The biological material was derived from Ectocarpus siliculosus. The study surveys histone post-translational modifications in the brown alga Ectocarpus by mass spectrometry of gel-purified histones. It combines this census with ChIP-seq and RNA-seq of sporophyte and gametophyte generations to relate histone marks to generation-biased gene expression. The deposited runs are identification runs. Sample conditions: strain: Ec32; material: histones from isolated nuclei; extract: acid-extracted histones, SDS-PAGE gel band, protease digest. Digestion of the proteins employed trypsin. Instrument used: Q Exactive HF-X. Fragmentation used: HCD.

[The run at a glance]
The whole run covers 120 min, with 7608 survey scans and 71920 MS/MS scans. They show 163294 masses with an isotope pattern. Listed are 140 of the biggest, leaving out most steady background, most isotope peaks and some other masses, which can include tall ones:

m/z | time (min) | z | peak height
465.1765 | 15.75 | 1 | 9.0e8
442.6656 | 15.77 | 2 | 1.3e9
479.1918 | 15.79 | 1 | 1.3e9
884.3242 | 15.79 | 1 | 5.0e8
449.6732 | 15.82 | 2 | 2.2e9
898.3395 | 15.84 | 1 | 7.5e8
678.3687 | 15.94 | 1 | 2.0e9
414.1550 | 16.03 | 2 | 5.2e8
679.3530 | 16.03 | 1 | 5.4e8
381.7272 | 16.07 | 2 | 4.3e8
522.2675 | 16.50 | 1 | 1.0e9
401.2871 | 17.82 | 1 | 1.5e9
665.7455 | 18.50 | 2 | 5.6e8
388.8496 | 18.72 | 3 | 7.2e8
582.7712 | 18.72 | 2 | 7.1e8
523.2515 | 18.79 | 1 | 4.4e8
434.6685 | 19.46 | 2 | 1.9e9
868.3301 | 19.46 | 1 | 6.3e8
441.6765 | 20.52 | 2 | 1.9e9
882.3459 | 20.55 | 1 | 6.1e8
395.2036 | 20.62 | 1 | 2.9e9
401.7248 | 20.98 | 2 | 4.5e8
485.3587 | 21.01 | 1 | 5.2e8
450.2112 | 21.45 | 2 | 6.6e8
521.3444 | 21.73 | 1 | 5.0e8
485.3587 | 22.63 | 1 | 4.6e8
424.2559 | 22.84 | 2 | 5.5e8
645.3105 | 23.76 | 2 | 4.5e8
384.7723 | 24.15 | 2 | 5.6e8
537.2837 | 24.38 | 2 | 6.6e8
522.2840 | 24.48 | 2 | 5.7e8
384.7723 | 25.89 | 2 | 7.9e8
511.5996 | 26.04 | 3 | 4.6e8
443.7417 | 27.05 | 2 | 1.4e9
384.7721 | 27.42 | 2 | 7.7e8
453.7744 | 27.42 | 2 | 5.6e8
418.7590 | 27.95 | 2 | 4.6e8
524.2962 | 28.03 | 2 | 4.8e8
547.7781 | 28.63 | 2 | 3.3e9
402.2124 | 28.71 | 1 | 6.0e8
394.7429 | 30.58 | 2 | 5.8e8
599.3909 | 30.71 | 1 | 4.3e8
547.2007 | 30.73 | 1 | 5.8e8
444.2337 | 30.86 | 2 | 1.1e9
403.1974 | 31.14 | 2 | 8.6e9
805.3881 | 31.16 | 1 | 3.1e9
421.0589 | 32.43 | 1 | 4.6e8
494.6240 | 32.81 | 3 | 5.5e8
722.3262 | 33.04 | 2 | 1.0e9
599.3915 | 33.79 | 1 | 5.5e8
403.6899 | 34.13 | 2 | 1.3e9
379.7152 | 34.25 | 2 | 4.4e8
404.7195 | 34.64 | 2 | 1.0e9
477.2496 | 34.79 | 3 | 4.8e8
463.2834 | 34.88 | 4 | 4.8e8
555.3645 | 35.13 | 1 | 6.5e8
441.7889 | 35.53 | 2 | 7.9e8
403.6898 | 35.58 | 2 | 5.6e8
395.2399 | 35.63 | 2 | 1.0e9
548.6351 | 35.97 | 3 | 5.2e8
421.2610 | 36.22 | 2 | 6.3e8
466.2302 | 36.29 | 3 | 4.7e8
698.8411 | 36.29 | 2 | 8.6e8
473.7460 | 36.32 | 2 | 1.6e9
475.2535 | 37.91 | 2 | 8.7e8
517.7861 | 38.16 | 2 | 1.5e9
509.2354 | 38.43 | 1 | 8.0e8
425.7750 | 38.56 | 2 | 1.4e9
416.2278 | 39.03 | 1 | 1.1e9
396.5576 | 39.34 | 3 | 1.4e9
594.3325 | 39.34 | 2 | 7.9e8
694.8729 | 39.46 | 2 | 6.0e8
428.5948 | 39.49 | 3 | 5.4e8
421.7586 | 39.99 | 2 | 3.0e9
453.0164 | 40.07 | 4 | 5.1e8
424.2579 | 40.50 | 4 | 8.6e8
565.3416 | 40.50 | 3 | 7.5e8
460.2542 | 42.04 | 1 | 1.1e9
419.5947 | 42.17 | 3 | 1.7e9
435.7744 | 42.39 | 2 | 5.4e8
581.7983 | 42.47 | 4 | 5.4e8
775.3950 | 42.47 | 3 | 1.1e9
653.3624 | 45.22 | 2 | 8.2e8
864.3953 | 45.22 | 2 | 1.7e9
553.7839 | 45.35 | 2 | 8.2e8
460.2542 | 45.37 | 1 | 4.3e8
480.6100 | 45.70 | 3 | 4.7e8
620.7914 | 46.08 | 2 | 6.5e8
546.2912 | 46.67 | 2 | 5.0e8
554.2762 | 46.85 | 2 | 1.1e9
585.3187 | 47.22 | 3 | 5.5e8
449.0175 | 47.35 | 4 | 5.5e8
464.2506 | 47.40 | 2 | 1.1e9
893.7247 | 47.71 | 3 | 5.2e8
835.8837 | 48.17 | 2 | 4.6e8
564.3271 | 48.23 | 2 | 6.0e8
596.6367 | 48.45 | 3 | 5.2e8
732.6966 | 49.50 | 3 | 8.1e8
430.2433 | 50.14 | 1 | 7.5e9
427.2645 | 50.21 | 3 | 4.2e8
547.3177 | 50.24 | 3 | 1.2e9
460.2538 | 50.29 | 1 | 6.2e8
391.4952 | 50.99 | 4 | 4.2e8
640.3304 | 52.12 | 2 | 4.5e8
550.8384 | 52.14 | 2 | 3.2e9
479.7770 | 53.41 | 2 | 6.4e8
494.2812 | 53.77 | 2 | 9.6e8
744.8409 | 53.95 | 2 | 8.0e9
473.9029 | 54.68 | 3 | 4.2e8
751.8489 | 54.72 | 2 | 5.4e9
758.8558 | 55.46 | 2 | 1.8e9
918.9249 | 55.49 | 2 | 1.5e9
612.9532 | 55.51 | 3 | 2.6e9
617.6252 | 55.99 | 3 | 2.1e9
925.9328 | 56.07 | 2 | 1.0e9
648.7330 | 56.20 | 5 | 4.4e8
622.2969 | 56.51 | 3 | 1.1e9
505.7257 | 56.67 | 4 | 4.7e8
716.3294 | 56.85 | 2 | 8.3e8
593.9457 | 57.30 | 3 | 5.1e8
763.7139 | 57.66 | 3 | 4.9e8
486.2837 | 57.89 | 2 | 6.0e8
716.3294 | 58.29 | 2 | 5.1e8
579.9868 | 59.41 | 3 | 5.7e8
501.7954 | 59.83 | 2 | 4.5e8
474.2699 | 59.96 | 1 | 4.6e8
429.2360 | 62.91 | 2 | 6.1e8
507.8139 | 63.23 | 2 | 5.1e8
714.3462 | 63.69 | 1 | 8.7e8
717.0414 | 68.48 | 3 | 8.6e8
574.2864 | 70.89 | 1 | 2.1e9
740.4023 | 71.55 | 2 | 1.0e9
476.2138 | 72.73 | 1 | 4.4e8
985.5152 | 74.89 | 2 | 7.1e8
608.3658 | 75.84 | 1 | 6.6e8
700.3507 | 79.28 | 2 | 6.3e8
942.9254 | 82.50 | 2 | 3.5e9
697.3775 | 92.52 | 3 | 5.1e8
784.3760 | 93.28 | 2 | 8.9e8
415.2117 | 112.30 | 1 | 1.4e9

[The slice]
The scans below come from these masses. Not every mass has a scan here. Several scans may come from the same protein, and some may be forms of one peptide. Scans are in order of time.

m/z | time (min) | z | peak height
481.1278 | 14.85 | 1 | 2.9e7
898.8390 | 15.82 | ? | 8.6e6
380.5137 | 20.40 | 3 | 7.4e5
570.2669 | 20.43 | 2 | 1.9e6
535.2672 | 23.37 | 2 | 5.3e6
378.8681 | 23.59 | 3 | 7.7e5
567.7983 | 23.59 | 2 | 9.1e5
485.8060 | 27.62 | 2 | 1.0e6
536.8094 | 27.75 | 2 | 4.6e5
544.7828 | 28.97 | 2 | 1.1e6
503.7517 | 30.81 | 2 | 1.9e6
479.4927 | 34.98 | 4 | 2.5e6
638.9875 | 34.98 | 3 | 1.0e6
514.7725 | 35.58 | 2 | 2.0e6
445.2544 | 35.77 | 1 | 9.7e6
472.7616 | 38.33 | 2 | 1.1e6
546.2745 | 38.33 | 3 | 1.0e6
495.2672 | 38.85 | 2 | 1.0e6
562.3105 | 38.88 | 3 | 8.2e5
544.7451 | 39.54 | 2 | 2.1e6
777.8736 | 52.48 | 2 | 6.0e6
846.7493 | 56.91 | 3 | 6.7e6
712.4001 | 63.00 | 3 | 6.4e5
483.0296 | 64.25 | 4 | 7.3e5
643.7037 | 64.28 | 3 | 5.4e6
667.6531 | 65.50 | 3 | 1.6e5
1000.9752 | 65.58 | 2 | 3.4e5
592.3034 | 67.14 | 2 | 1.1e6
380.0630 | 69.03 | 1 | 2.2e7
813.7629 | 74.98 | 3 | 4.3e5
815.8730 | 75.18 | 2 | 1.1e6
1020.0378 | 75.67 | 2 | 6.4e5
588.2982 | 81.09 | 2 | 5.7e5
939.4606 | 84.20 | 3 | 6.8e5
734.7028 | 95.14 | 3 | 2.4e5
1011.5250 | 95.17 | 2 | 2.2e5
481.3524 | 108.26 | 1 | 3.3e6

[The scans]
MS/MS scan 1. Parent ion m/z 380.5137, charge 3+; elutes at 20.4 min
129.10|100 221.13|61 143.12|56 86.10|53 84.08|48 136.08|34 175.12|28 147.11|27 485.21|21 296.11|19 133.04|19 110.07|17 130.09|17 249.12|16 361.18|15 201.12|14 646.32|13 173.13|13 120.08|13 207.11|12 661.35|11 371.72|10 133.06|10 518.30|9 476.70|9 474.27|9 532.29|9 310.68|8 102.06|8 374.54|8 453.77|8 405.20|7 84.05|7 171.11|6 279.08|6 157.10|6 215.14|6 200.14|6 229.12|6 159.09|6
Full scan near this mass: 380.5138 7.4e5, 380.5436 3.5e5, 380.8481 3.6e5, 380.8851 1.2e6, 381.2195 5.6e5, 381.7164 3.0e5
Best match: GLC(cam)YNNKDR (prob. 0.99)
From: Proteasome subunit beta (Esi_0208_0005, D7FQT3)
Peaks accounted for: 143.12 (a2) | 86.10 (imm(L/I)) | 84.08 (imm(K-NH3)) | 136.08 (imm(Y)) | 175.12 (y1) | 485.21 (y7²⁺) | 133.04 (imm(C(cam))) | 646.32 (y5) | 476.70 (y7-NH3²⁺) | 532.29 (y4) | 405.20 (y6²⁺) | 171.11 (b2)

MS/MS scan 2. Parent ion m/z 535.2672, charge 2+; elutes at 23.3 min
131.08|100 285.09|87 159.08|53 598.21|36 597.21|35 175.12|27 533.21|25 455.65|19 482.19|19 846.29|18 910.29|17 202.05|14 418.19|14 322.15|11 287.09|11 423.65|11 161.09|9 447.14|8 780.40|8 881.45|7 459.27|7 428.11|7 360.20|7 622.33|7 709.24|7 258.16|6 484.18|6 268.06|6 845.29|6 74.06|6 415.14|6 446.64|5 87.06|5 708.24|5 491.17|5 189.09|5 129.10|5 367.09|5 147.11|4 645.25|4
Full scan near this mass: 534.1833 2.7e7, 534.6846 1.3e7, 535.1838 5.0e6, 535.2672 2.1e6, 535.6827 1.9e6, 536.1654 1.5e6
Best match: TSTGTYVANR (prob. 0.90)
From: Proteasome subunit beta (Esi_0208_0005, D7FQT3)
Peaks accounted for: 175.12 (y1) | 161.09 (a2) | 780.40 (y7) | 881.45 (y8) | 459.27 (y4) | 360.20 (y3) | 622.33 (y5) | 74.06 (a1) | 87.06 (imm(N)) | 189.09 (b2)

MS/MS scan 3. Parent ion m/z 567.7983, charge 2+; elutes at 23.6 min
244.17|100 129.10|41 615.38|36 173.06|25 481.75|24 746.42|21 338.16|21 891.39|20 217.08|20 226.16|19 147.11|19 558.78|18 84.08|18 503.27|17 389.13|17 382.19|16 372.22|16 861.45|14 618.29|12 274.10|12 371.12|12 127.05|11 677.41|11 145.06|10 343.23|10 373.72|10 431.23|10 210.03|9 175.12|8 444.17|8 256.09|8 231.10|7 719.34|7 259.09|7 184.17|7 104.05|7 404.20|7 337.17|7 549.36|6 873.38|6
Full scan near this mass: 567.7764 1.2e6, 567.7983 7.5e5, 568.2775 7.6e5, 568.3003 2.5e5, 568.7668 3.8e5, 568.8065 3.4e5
Best match: EEAQQFVRK (prob. 0.90)
From: Proteasome subunit beta (Esi_0208_0005, D7FQT3)
Peaks accounted for: 129.10 (y1-H2O) | 147.11 (y1) | 558.78 (p-H2O²⁺) | 84.08 (imm(K-NH3)) | 677.41 (y5) | 231.10 (a2) | 259.09 (b2) | 549.36 (y4)
Probably co-isolated: GDTDMGSKVPK, charge 2, m/z 567.78; its peaks: 173.06 (b2) | 244.17 (y2) | 274.10 (b3) | 343.23 (y3) | 389.13 (b4) | 615.38 (y6) | 746.42 (y7) | 861.45 (y8) | 891.39 (b9)

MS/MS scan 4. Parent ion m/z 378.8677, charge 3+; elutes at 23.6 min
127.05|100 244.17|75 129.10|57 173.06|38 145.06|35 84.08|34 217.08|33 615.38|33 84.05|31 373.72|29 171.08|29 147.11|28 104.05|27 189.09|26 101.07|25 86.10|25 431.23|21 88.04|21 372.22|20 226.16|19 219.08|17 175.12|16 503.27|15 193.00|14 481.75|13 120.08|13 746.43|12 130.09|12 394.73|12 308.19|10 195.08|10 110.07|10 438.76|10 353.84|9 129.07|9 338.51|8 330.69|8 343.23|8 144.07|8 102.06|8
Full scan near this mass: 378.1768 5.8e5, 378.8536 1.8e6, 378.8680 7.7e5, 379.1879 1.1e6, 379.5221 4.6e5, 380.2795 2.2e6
Best match: EEAQQFVRK (prob. 0.90)
From: Proteasome subunit beta (Esi_0208_0005, D7FQT3)
Peaks accounted for: 129.10 (y1-H2O) | 84.08 (imm(K-NH3)) | 84.05 (imm(E-H2O)) | 147.11 (y1) | 101.07 (imm(Q)) | 120.08 (imm(F)) | 130.09 (y1-NH3) | 394.73 (y6-NH3²⁺) | 438.76 (y7²⁺) | 330.69 (y5-NH3²⁺) | 102.06 (a1)

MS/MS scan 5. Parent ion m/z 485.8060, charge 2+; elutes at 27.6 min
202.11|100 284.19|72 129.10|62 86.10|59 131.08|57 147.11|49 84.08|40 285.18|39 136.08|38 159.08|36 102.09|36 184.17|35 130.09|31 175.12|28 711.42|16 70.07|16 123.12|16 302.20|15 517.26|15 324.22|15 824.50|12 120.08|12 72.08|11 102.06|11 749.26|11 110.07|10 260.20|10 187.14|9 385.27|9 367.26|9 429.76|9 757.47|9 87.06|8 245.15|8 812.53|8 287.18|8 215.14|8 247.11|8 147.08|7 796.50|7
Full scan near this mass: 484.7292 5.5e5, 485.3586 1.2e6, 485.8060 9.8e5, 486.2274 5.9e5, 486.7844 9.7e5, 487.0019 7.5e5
Best match: GTSIRPVLK (prob. 0.90)
From: ABC transporter ATP-binding protein (Esi_0067_0101, D7G5T9)
Peaks accounted for: 129.10 (y1-H2O) | 86.10 (imm(L/I)) | 131.08 (a2) | 147.11 (y1) | 84.08 (imm(K-NH3)) | 159.08 (b2) | 130.09 (y1-NH3) | 711.42 (b7) | 70.07 (imm(P)) | 824.50 (b8) | 72.08 (imm(V)) | 260.20 (y2) | 812.53 (y7)

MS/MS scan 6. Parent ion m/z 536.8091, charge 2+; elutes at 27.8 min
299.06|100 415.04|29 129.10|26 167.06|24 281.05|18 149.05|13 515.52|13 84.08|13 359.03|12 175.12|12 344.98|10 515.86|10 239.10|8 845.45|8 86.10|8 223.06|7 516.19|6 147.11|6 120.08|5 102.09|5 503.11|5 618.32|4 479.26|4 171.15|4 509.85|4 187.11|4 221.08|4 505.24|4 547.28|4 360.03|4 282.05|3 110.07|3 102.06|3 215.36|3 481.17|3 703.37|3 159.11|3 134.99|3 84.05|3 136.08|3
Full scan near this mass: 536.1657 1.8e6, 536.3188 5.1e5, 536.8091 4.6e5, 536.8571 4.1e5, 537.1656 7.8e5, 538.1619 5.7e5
Best match: KVNLLSGGER (prob. 0.90)
From: ABC transporter ATP-binding protein (Esi_0067_0101, D7G5T9)
Peaks accounted for: 84.08 (imm(K-NH3)) | 175.12 (y1) | 845.45 (y8) | 86.10 (imm(L/I)) | 618.32 (y6) | 505.24 (y5) | 102.06 (imm(E)) | 84.05 (imm(E-H2O))

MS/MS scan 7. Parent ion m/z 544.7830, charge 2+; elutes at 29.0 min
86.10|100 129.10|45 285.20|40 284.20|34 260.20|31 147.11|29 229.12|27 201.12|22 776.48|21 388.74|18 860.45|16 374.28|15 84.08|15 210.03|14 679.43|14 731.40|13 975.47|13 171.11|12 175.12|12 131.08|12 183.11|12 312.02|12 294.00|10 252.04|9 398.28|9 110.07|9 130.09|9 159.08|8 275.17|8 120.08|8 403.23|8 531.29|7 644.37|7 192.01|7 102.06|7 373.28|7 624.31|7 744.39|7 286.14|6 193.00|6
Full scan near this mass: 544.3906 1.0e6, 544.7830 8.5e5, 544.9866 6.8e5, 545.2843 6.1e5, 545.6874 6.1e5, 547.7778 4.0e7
Best match: LDESLQQGAK (prob. 0.99)
From: Uncharacterized protein (Esi_0052_0008, D8LP05)
Peaks accounted for: 86.10 (imm(L/I)) | 129.10 (y1-H2O) | 147.11 (y1) | 229.12 (b2) | 201.12 (a2) | 860.45 (y8) | 84.08 (imm(K-NH3)) | 731.40 (y7) | 975.47 (y9) | 130.09 (y1-NH3) | 275.17 (y3) | 403.23 (y4) | 531.29 (y5) | 644.37 (y6) | 102.06 (imm(E))

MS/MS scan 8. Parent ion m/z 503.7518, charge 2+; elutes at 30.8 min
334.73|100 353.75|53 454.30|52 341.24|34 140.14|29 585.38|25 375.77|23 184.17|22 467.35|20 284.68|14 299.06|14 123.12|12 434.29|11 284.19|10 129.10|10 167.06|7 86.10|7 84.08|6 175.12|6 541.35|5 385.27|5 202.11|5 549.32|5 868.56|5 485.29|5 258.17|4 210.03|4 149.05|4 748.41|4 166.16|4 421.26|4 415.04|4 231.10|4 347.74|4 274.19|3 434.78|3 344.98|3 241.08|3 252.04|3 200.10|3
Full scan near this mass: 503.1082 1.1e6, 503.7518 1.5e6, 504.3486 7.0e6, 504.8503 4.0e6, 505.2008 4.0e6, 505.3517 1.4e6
Best match: EEAQQFVR (prob. 0.90)
From: Proteasome subunit beta (Esi_0208_0005, D7FQT3)
Peaks accounted for: 175.12 (y1) | 549.32 (y4) | 748.41 (y6) | 421.26 (y3) | 231.10 (a2) | 274.19 (y2) | 241.08 (b2-H2O)

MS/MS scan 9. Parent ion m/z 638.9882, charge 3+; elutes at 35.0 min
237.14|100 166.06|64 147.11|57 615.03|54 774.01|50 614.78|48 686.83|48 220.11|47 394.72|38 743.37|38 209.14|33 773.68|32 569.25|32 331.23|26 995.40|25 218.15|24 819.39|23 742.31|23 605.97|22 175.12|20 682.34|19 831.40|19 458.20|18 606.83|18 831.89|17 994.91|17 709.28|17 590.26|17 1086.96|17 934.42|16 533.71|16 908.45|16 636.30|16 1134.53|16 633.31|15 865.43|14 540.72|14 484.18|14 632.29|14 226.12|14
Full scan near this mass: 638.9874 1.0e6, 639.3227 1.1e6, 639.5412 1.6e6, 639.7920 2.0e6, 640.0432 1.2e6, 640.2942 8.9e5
Best match: VSDKITSLHDHIYAC(cam)R (prob. 0.99)
From: Proteasome subunit beta (Esi_0208_0005, D7FQT3)
Peaks accounted for: 686.83 (y11²⁺) | 743.37 (y12²⁺) | 569.25 (y4) | 819.39 (y6) | 605.97 (y15³⁺) | 175.12 (y1) | 682.34 (y5) | 934.42 (y7) | 908.45 (y15²⁺) | 636.30 (y10²⁺) | 633.31 (p-NH3³⁺)

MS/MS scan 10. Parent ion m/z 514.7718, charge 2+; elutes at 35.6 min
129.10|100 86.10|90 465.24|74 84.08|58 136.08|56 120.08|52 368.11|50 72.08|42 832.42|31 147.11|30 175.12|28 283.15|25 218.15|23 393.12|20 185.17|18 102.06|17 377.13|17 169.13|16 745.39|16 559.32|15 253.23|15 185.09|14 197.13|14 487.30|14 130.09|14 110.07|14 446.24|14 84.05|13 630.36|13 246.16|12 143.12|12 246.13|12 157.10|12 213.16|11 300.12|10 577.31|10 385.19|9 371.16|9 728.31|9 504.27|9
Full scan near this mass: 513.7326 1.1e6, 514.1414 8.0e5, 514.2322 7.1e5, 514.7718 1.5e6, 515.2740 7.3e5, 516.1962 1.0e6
Best match: VPSDALAEAR (prob. 0.99)
From: Uncharacterized protein (Esi_0052_0008, D8LP05)
Peaks accounted for: 86.10 (imm(L/I)) | 465.24 (y9²⁺) | 72.08 (imm(V)) | 832.42 (y8) | 175.12 (y1) | 102.06 (imm(E)) | 169.13 (a2) | 745.39 (y7) | 559.32 (y5) | 197.13 (b2) | 446.24 (y4) | 84.05 (imm(E-H2O)) | 630.36 (y6) | 246.16 (y2) | 300.12 (PSD internal) | 371.16 (PSDA internal)

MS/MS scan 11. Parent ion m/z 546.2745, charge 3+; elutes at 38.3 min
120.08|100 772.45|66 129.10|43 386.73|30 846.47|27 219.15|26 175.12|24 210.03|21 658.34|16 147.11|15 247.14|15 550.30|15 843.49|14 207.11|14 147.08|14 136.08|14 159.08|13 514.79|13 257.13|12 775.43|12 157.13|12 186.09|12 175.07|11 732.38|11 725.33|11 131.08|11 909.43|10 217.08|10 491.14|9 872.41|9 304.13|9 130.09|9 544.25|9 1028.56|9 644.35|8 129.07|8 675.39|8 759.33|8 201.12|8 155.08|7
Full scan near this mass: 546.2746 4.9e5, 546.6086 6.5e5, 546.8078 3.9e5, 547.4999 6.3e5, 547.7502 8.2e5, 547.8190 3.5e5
Best match: SSFSEAGGAAPGARPFK (prob. 0.99)
From: 1,3-beta-glucan synthase (Esi_0193_0029, D7FPK0)
Peaks accounted for: 120.08 (imm(F)) | 772.45 (y7) | 129.10 (y1-H2O) | 386.73 (y7²⁺) | 658.34 (y14²⁺) | 147.11 (y1) | 550.30 (y12²⁺) | 843.49 (y8) | 147.08 (a2) | 514.79 (y11²⁺) | 257.13 (AGGA internal) | 186.09 (AGG internal) | 175.07 (b2) | 304.13 (b3-H2O) | 130.09 (y1-NH3) | 1028.56 (y11) | 129.07 (AG internal) | 675.39 (y6) | 155.08 (PG internal)

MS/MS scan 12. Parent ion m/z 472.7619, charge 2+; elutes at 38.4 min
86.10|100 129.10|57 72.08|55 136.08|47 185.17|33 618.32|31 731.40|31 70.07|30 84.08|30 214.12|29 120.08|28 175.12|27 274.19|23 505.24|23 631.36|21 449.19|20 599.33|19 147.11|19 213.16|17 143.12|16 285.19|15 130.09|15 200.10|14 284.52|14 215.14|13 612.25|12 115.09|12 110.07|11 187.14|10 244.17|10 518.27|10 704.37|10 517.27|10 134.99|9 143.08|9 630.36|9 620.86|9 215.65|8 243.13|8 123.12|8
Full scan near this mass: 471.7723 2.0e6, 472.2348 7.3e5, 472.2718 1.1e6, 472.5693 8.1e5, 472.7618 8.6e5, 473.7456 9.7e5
Against scan 6, the neutral mass is about 128.09 Da lighter. Shared peaks include that scan's y1, y5 and y6.
Best match: VNLLSGGER (prob. 0.98)
From: ABC transporter ATP-binding protein (Esi_0067_0101, D7G5T9)
Peaks accounted for: 86.10 (imm(L/I)) | 72.08 (imm(V)) | 618.32 (y6) | 731.40 (y7) | 214.12 (b2) | 175.12 (y1) | 505.24 (y5)

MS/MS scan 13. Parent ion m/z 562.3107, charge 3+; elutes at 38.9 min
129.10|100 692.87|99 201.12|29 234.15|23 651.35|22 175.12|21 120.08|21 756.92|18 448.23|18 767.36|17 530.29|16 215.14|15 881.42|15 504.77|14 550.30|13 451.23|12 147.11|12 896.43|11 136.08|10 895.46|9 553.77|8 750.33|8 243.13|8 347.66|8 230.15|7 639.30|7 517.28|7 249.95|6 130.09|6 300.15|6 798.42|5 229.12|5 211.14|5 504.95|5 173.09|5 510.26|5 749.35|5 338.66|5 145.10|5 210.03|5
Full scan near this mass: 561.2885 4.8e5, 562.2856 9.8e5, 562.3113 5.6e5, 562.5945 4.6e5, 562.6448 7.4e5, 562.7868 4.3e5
Best match: ATKPLRDC(cam)LLNVER (prob. 0.90)
From: Uncharacterized protein (Esi_0052_0008, D8LP05)
Peaks accounted for: 692.87 (y11²⁺) | 175.12 (y1) | 756.92 (y12²⁺) | 517.28 (y4) | 504.95 (y12³⁺) | 173.09 (b2) | 145.10 (a2)

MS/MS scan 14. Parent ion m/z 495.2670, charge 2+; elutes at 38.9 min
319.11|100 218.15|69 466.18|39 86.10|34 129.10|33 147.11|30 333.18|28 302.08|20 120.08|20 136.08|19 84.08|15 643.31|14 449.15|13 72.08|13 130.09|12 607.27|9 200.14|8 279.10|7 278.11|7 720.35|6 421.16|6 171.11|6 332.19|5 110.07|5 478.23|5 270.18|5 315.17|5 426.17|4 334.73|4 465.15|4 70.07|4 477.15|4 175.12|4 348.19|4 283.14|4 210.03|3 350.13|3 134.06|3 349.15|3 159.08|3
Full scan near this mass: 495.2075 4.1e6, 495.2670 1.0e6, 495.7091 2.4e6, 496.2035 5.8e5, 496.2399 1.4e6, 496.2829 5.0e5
Best match: IGVLGSN(deam)GSGK (prob. 0.95)
From: ABC transporter ATP-binding protein (Esi_0067_0101, D7G5T9)
Peaks accounted for: 86.10 (imm(L/I)) | 129.10 (y1-H2O) | 147.11 (y1) | 84.08 (imm(K-NH3)) | 72.08 (imm(V)) | 130.09 (y1-NH3) | 607.27 (y7) | 720.35 (y8) | 171.11 (b2) | 270.18 (b3) | 348.19 (y4)

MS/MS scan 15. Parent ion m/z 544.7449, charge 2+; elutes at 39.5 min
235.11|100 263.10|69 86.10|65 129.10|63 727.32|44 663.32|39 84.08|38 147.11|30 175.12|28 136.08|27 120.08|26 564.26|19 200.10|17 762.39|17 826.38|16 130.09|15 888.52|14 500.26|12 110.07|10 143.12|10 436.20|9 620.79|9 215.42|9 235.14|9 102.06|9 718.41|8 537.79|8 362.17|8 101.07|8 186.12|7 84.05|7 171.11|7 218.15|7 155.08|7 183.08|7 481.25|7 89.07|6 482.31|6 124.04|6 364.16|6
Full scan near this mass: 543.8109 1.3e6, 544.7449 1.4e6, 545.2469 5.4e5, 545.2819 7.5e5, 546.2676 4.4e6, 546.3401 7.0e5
Best match: DFVYQM(ox)NR (prob. 0.99)
From: ABC transporter ATP-binding protein (Esi_0067_0101, D7G5T9)
Peaks accounted for: 235.11 (a2) | 263.10 (b2) | 727.32 (y5) | 663.32 (y5-CH4SO) | 175.12 (y1) | 136.08 (imm(Y)) | 120.08 (imm(F)) | 564.26 (y4) | 762.39 (y6-CH4SO) | 826.38 (y6) | 500.26 (y4-CH4SO) | 436.20 (y3) | 362.17 (b3) | 101.07 (imm(Q)) | 84.05 (imm(Q-NH3)) | 364.16 (y5²⁺)

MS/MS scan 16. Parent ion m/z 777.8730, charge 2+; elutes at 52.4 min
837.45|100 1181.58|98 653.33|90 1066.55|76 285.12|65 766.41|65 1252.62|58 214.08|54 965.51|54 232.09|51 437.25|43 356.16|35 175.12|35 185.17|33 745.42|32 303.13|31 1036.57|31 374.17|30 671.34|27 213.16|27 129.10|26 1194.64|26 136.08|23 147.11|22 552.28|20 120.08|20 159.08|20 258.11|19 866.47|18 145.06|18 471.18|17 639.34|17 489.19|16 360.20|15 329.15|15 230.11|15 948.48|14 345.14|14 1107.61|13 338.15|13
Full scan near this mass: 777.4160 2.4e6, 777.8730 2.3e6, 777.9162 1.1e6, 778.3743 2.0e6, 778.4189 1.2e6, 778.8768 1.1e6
Best match: SGSAADTQAITDYVR (prob. 0.99)
From: Proteasome subunit beta (Esi_0208_0005, D7FQT3)
Peaks accounted for: 837.45 (y7) | 1181.58 (y10) | 653.33 (y5) | 1066.55 (y9) | 285.12 (b4-H2O) | 766.41 (y6) | 1252.62 (y11) | 214.08 (b3-H2O) | 965.51 (y8) | 232.09 (b3) | 437.25 (y3) | 356.16 (b5-H2O) | 175.12 (y1) | 303.13 (b4) | 374.17 (b5) | 136.08 (imm(Y)) | 552.28 (y4) | 159.08 (SA internal) | 258.11 (AAD internal) | 145.06 (b2) | 471.18 (b6-H2O) | 489.19 (b6) | 230.11 (TQ internal) | 948.48 (y8-NH3) | 345.14 (DTQ internal)
Probably co-isolated: VLM(ox)SAGLSKDLFEK, charge 2, m/z 777.42; its peaks: 147.11 (y1) | 213.16 (b2) | 360.20 (b3) | 866.47 (y7) | 1036.57 (y9) | 1107.61 (y10) | 1194.64 (y11)

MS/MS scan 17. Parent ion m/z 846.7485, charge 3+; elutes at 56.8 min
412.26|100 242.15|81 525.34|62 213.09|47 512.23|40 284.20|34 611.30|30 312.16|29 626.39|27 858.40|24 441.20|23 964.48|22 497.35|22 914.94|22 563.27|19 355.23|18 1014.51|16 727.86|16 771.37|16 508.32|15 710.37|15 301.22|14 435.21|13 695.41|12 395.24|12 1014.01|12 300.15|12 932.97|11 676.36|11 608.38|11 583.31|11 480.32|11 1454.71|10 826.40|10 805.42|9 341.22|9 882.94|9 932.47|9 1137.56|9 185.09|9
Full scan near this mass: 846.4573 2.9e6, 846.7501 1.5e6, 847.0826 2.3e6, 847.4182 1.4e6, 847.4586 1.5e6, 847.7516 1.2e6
Best match: none found

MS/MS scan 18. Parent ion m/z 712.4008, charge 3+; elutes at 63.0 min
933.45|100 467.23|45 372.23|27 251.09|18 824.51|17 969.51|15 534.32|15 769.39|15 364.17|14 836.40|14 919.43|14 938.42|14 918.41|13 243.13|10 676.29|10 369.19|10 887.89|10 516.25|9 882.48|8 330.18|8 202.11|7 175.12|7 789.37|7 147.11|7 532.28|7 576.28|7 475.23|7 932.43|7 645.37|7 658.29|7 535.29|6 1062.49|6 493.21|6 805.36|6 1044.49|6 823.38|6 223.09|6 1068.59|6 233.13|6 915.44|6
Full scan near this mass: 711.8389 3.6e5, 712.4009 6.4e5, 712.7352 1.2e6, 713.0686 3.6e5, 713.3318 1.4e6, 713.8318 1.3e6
Best match: GTSIRPVLKDVSLSFYPGAK (prob. 0.90)
From: ABC transporter ATP-binding protein (Esi_0067_0101, D7G5T9)
Peaks accounted for: 372.23 (y4) | 824.51 (b8) | 969.51 (y9) | 534.32 (b10²⁺) | 769.39 (y7) | 882.48 (y8) | 147.11 (y1) | 535.29 (y5) | 1068.59 (y10)

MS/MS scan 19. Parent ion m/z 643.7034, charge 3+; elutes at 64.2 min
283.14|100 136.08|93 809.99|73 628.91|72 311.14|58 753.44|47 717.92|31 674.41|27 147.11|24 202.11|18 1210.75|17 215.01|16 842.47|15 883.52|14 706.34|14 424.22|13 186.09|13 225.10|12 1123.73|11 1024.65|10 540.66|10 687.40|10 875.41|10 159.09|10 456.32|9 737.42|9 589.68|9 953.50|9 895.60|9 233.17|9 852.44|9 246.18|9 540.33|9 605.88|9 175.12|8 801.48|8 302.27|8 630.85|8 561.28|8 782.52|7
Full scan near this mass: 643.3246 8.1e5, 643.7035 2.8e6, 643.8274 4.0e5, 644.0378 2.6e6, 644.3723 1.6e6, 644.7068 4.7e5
Best match: YFLASHSVELGRLPLVK (prob. 0.99)
From: Proteasome subunit beta (Esi_0208_0005, D7FQT3)
Peaks accounted for: 283.14 (a2) | 136.08 (imm(Y)) | 809.99 (y15²⁺) | 311.14 (b2) | 753.44 (y14²⁺) | 717.92 (y13²⁺) | 674.41 (y12²⁺) | 147.11 (y1) | 1210.75 (y11) | 842.47 (b15²⁺) | 883.52 (y16²⁺) | 424.22 (b3) | 225.10 (SH internal) | 1123.73 (y10) | 1024.65 (y9) | 540.66 (y15³⁺ M+1) | 456.32 (y4) | 895.60 (y8) | 246.18 (y2) | 540.33 (y15³⁺) | 605.88 (y11²⁺) | 801.48 (y15-NH3²⁺) | 782.52 (y7)

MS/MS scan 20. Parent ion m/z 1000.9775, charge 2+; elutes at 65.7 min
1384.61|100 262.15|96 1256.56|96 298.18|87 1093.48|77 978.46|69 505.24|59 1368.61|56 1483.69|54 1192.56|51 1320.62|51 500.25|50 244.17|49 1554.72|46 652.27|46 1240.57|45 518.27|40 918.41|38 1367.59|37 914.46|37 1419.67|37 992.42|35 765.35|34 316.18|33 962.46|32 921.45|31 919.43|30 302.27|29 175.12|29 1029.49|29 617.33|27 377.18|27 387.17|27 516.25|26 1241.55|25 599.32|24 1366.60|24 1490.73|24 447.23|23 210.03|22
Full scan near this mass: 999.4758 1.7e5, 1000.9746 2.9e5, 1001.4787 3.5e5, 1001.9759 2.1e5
Best match: TTIMAVQYDGGVIM(ox)GADSR (prob. 0.99)
From: Proteasome subunit beta (Esi_0208_0005, D7FQT3)
Peaks accounted for: 1384.61 (y13) | 262.15 (y2) | 1256.56 (y12) | 298.18 (b3-H2O) | 1093.48 (y11) | 978.46 (y10) | 505.24 (y5) | 1483.69 (y14) | 1192.56 (y12-CH4SO) | 1320.62 (y13-CH4SO) | 500.25 (b5-H2O) | 1554.72 (y15) | 652.27 (y6) | 518.27 (b5) | 1367.59 (y13-NH3) | 765.35 (y7) | 316.18 (b3) | 921.45 (y9) | 175.12 (y1) | 1029.49 (y11-CH4SO) | 617.33 (b6) | 377.18 (y3) | 599.32 (b6-H2O) | 1366.60 (y13-H2O) | 1490.73 (y15-CH4SO) | 447.23 (b4)

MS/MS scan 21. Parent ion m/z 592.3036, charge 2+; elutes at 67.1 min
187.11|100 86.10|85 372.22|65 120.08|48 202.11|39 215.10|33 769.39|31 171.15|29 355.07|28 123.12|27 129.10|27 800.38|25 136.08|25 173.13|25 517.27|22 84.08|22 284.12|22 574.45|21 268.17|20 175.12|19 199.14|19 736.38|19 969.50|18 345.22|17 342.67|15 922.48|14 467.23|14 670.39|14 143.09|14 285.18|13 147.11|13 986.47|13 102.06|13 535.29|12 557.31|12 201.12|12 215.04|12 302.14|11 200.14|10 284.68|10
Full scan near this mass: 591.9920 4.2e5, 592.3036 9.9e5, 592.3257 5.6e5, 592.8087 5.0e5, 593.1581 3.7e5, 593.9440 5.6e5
Compared with scan 18, the neutral mass is about 951.59 Da lighter. Shared peaks include scan 18's y1, y4, y5, y7 and y9.
Best match: DVSLSFYPGAK (prob. 0.99)
From: ABC transporter ATP-binding protein (Esi_0067_0101, D7G5T9)
Peaks accounted for: 187.11 (a2) | 86.10 (imm(L/I)) | 372.22 (y4) | 120.08 (imm(F)) | 215.10 (b2) | 769.39 (y7) | 129.10 (y1-H2O) | 136.08 (imm(Y)) | 84.08 (imm(K-NH3)) | 284.12 (b3-H2O) | 969.50 (y9) | 147.11 (y1) | 535.29 (y5) | 201.12 (y2-NH3) | 302.14 (b3) | 200.14 (y2-H2O)

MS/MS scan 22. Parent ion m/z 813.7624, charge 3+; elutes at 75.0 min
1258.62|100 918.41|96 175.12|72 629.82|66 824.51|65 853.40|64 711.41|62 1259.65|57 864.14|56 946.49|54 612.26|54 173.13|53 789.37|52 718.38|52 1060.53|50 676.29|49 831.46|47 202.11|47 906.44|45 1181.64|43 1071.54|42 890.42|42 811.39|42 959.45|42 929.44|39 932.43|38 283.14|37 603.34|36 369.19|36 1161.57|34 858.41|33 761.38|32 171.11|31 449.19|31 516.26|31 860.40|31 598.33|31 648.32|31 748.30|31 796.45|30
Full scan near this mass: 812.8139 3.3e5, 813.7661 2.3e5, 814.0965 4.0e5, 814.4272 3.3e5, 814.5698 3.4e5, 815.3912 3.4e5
Best match: KQGGNLLLLDEPTNDLDVDTLR (prob. 0.99)
From: ABC transporter ATP-binding protein (Esi_0067_0101, D7G5T9)
Peaks accounted for: 1258.62 (y11) | 175.12 (y1) | 629.82 (y11²⁺) | 824.51 (b8) | 711.41 (b7) | 946.49 (y8) | 718.38 (y6) | 1060.53 (y9) | 831.46 (y7) | 1181.64 (b11) | 929.44 (y8-NH3) | 603.34 (y5) | 1161.57 (y10) | 598.33 (b6)

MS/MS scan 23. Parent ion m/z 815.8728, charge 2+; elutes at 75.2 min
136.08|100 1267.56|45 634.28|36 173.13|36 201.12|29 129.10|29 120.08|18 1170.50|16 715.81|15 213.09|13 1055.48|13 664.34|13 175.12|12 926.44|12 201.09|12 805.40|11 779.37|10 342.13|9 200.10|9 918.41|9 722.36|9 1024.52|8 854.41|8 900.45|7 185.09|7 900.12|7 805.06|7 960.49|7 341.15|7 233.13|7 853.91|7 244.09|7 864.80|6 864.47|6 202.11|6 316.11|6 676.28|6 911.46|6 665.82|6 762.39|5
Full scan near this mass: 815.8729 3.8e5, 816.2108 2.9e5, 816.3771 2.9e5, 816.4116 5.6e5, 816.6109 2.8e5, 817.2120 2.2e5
Best match: SIYPDEFDNFVER (prob. 0.99)
From: 1,3-beta-glucan synthase (Esi_0193_0029, D7FPK0)
Peaks accounted for: 136.08 (imm(Y)) | 1267.56 (y10) | 634.28 (y10²⁺) | 173.13 (a2) | 201.12 (b2) | 120.08 (imm(F)) | 1170.50 (y9) | 715.81 (y11²⁺) | 213.09 (PD internal) | 1055.48 (y8) | 664.34 (y5) | 175.12 (y1) | 926.44 (y7) | 779.37 (y6) | 342.13 (PDE internal) | 185.09 (PD-CO internal)

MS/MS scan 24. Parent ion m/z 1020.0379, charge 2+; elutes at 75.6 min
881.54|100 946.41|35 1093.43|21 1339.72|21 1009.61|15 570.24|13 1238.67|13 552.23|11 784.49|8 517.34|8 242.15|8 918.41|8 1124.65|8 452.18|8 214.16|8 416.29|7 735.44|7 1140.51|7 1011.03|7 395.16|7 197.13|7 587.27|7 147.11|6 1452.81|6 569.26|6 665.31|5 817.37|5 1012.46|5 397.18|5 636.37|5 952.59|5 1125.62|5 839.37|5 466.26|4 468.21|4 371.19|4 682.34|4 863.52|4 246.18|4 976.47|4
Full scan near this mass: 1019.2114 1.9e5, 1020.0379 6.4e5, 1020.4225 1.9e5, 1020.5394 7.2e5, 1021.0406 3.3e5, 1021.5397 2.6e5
Best match: QLEDTLTNDGAPPGLTGLVK (prob. 0.99)
From: Uncharacterized protein (Esi_0052_0008, D8LP05)
Peaks accounted for: 881.54 (y9) | 1339.72 (y14) | 1009.61 (y11) | 570.24 (b5-NH3) | 1238.67 (y13) | 784.49 (y8) | 517.34 (y5) | 242.15 (b2) | 214.16 (a2) | 416.29 (y4) | 1140.51 (b11-H2O) | 1011.03 (p-H2O²⁺) | 587.27 (b5) | 147.11 (y1) | 1452.81 (y15) | 569.26 (b5-H2O) | 1012.46 (b9-H2O) | 952.59 (y10) | 466.26 (PPGLT internal) | 468.21 (b4-H2O) | 371.19 (b3) | 682.34 (b6-H2O) | 863.52 (y9-H2O) | 246.18 (y2)

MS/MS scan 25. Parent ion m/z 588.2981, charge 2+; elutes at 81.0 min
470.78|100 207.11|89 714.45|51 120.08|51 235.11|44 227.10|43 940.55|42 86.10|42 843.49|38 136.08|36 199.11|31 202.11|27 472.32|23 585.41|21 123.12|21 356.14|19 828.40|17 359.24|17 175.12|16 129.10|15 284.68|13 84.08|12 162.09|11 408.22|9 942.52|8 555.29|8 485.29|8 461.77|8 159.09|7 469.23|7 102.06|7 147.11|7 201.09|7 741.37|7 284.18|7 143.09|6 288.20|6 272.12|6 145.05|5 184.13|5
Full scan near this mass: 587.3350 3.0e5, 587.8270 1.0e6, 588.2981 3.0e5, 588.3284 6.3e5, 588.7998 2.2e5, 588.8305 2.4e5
Best match: AYLSWFNFK (prob. 0.99)
From: ABC transporter ATP-binding protein (Esi_0067_0101, D7G5T9)
Peaks accounted for: 207.11 (a2) | 120.08 (imm(F)) | 235.11 (b2) | 86.10 (imm(L/I)) | 136.08 (imm(Y)) | 828.40 (y6) | 129.10 (y1-H2O) | 84.08 (imm(K-NH3)) | 408.22 (y3) | 555.29 (y4) | 159.09 (imm(W)) | 147.11 (y1) | 741.37 (y5)
Probably co-isolated: FSPEELLALR, charge 2, m/z 587.83; its peaks: 175.12 (y1) | 288.20 (y2) | 359.24 (y3) | 472.32 (y4) | 585.41 (y5) | 714.45 (y6) | 843.49 (y7) | 940.55 (y8)

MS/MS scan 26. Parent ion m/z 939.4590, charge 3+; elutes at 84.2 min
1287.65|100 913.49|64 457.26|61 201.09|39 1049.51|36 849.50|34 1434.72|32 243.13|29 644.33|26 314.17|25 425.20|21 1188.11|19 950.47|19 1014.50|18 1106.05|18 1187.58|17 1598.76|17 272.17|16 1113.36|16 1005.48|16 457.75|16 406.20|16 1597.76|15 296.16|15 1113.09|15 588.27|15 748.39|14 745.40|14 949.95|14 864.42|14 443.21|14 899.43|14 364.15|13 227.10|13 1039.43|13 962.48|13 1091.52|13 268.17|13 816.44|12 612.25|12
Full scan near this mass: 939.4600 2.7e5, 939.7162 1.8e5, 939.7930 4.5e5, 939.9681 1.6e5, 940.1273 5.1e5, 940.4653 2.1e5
Best match: EALEYLAQTAEYFPVEVDDRTGATK (prob. 0.99)
From: Uncharacterized protein (Esi_0052_0008, D8LP05)
Peaks accounted for: 1287.65 (y12) | 201.09 (b2) | 1049.51 (y19²⁺) | 1434.72 (y13) | 243.13 (LE internal) | 644.33 (y12²⁺) | 314.17 (b3) | 425.20 (b4-H2O) | 1106.05 (y20²⁺) | 1187.58 (y21²⁺) | 1598.76 (y14 M+1) | 1005.48 (y18-NH3²⁺) | 406.20 (LEY internal) | 1597.76 (y14) | 296.16 (b3-H2O) | 588.27 (b5-H2O) | 748.39 (y7) | 949.95 (y17²⁺) | 443.21 (b4) | 899.43 (y16²⁺) | 962.48 (y9) | 1091.52 (y10)
Probably co-isolated: AYEEM(ox)SAAGIPEYNILIKPAGTDDYLPAGVM(ox)AVPR, charge 4, m/z 939.46; its peaks: 272.17 (y2) | 364.15 (b3) | 745.40 (y7) | 816.44 (y8) | 913.49 (y9) | 1039.43 (b10)

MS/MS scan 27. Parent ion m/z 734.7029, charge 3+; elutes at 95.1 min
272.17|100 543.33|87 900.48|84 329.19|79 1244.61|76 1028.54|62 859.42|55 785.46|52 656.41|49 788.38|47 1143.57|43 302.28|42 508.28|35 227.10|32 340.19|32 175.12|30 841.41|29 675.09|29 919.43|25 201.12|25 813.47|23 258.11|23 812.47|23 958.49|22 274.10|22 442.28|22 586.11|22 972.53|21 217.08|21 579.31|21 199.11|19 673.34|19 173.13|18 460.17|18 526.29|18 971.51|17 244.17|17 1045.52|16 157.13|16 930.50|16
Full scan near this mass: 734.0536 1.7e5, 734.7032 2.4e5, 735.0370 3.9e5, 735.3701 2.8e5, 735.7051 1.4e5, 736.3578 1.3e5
Best match: PELSVFDAVTDGADEITLGPR (prob. 0.99)
From: ABC transporter ATP-binding protein (Esi_0067_0101, D7G5T9)
Peaks accounted for: 272.17 (y2) | 543.33 (y5) | 900.48 (y8) | 329.19 (y3) | 1244.61 (y12) | 1028.54 (y10) | 859.42 (b8) | 785.46 (y7) | 656.41 (y6) | 788.38 (b7) | 1143.57 (y11) | 508.28 (b5-H2O) | 227.10 (b2) | 340.19 (b3) | 175.12 (y1) | 841.41 (b8-H2O) | 201.12 (LS internal) | 958.49 (b9) | 274.10 (TDG internal) | 442.28 (y4) | 217.08 (TD internal) | 199.11 (a2) | 173.13 (LS-CO internal) | 526.29 (b5) | 930.50 (a9)

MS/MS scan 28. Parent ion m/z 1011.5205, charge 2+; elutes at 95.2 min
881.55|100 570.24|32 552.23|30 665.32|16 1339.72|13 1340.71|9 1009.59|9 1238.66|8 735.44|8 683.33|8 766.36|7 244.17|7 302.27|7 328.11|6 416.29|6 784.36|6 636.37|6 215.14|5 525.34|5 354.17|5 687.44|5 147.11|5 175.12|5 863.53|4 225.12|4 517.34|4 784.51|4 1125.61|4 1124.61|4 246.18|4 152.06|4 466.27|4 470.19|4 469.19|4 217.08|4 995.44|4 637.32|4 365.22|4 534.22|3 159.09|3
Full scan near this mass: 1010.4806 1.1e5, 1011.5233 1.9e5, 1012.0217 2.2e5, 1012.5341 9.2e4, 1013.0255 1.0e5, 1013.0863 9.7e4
Compared with scan 24, this peptide measures about 17.03 Da lighter. Shared peaks include scan 24's y1, y2, y4, y5, y9, y11, y13 and y14. Moved by the same mass: scan 24's b3 to 354.17, b5 to 570.24.
Best match: (pyro)-QLEDTLTNDGAPPGLTGLVK (prob. 0.99)
From: Uncharacterized protein (Esi_0052_0008, D8LP05)
Peaks accounted for: 881.55 (y9) | 570.24 (b5) | 552.23 (b5-H2O) | 665.32 (b6-H2O) | 1339.72 (y14) | 1009.59 (y11) | 1238.66 (y13) | 683.33 (b6) | 766.36 (b7-H2O) | 416.29 (y4) | 784.36 (b7) | 215.14 (TL internal) | 354.17 (b3) | 687.44 (y7) | 147.11 (y1) | 863.53 (y9-H2O) | 225.12 (b2) | 517.34 (y5) | 246.18 (y2) | 469.19 (b4) | 217.08 (DT internal) | 995.44 (b9-H2O) | 365.22 (PPGL internal)

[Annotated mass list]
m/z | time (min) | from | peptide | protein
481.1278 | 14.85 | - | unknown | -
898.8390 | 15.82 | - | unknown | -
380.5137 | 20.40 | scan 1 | GLC(cam)YNNKDR | Proteasome subunit beta (D7FQT3)
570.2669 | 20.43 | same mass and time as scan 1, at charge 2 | GLC(cam)YNNKDR | Proteasome subunit beta (D7FQT3)
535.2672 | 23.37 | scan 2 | TSTGTYVANR | Proteasome subunit beta (D7FQT3)
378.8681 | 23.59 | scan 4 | EEAQQFVRK | Proteasome subunit beta (D7FQT3)
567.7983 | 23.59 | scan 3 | EEAQQFVRK | Proteasome subunit beta (D7FQT3)
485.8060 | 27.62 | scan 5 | GTSIRPVLK | ABC transporter ATP-binding protein (D7G5T9)
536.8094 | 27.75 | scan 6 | KVNLLSGGER | ABC transporter ATP-binding protein (D7G5T9)
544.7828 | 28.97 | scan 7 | LDESLQQGAK | Uncharacterized protein (D8LP05)
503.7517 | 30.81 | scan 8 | EEAQQFVR | Proteasome subunit beta (D7FQT3)
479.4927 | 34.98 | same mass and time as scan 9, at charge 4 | VSDKITSLHDHIYAC(cam)R | Proteasome subunit beta (D7FQT3)
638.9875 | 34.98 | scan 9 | VSDKITSLHDHIYAC(cam)R | Proteasome subunit beta (D7FQT3)
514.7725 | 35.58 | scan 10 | VPSDALAEAR | Uncharacterized protein (D8LP05)
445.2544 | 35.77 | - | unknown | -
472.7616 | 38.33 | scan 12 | VNLLSGGER | ABC transporter ATP-binding protein (D7G5T9)
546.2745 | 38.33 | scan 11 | SSFSEAGGAAPGARPFK | 1,3-beta-glucan synthase (D7FPK0)
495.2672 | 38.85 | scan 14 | IGVLGSN(deam)GSGK | ABC transporter ATP-binding protein (D7G5T9)
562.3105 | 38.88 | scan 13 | ATKPLRDC(cam)LLNVER | Uncharacterized protein (D8LP05)
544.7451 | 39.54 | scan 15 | DFVYQM(ox)NR | ABC transporter ATP-binding protein (D7G5T9)
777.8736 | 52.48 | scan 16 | SGSAADTQAITDYVR | Proteasome subunit beta (D7FQT3)
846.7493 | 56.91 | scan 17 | unknown | -
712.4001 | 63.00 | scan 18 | GTSIRPVLKDVSLSFYPGAK | ABC transporter ATP-binding protein (D7G5T9)
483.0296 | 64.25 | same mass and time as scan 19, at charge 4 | YFLASHSVELGRLPLVK | Proteasome subunit beta (D7FQT3)
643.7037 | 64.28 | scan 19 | YFLASHSVELGRLPLVK | Proteasome subunit beta (D7FQT3)
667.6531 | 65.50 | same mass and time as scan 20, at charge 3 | TTIMAVQYDGGVIM(ox)GADSR | Proteasome subunit beta (D7FQT3)
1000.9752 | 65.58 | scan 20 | TTIMAVQYDGGVIM(ox)GADSR | Proteasome subunit beta (D7FQT3)
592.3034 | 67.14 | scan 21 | DVSLSFYPGAK | ABC transporter ATP-binding protein (D7G5T9)
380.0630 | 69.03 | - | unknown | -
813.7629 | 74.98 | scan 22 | KQGGNLLLLDEPTNDLDVDTLR | ABC transporter ATP-binding protein (D7G5T9)
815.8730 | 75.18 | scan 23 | SIYPDEFDNFVER | 1,3-beta-glucan synthase (D7FPK0)
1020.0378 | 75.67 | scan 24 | QLEDTLTNDGAPPGLTGLVK | Uncharacterized protein (D8LP05)
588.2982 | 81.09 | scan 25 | AYLSWFNFK | ABC transporter ATP-binding protein (D7G5T9)
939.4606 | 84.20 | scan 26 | EALEYLAQTAEYFPVEVDDRTGATK | Uncharacterized protein (D8LP05)
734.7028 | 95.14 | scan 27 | PELSVFDAVTDGADEITLGPR | ABC transporter ATP-binding protein (D7G5T9)
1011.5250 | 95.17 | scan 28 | (pyro)-QLEDTLTNDGAPPGLTGLVK | Uncharacterized protein (D8LP05)
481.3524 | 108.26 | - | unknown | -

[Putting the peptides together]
- Scans 1, 2, 3, 4, 8, 9, 16, 19 and 20: 8 peptides of Proteasome subunit beta (Esi_0208_0005, D7FQT3). These scans cover residues 21-97, 105-113 and 170-178 of its 218 residues.
- Scans 5, 6, 12, 14, 15, 18, 21, 22, 25 and 27: 10 peptides of ABC transporter ATP-binding protein (Esi_0067_0101, D7G5T9). These scans cover residues 124-131, 139-169, 529-549, 555-563, 570-579 and 589-610 of its 683 residues.
- Scans 7, 10, 13, 24, 26 and 28: 5 peptides of Uncharacterized protein (Esi_0052_0008, D8LP05). These scans cover residues 70-83, 90-109, 117-126, 143-167 and 195-204 of its 215 residues.
- Scans 11 and 23: 2 peptides of 1,3-beta-glucan synthase (Esi_0193_0029, D7FPK0). These scans cover residues 947-963 and 1060-1072 of its 1931 residues.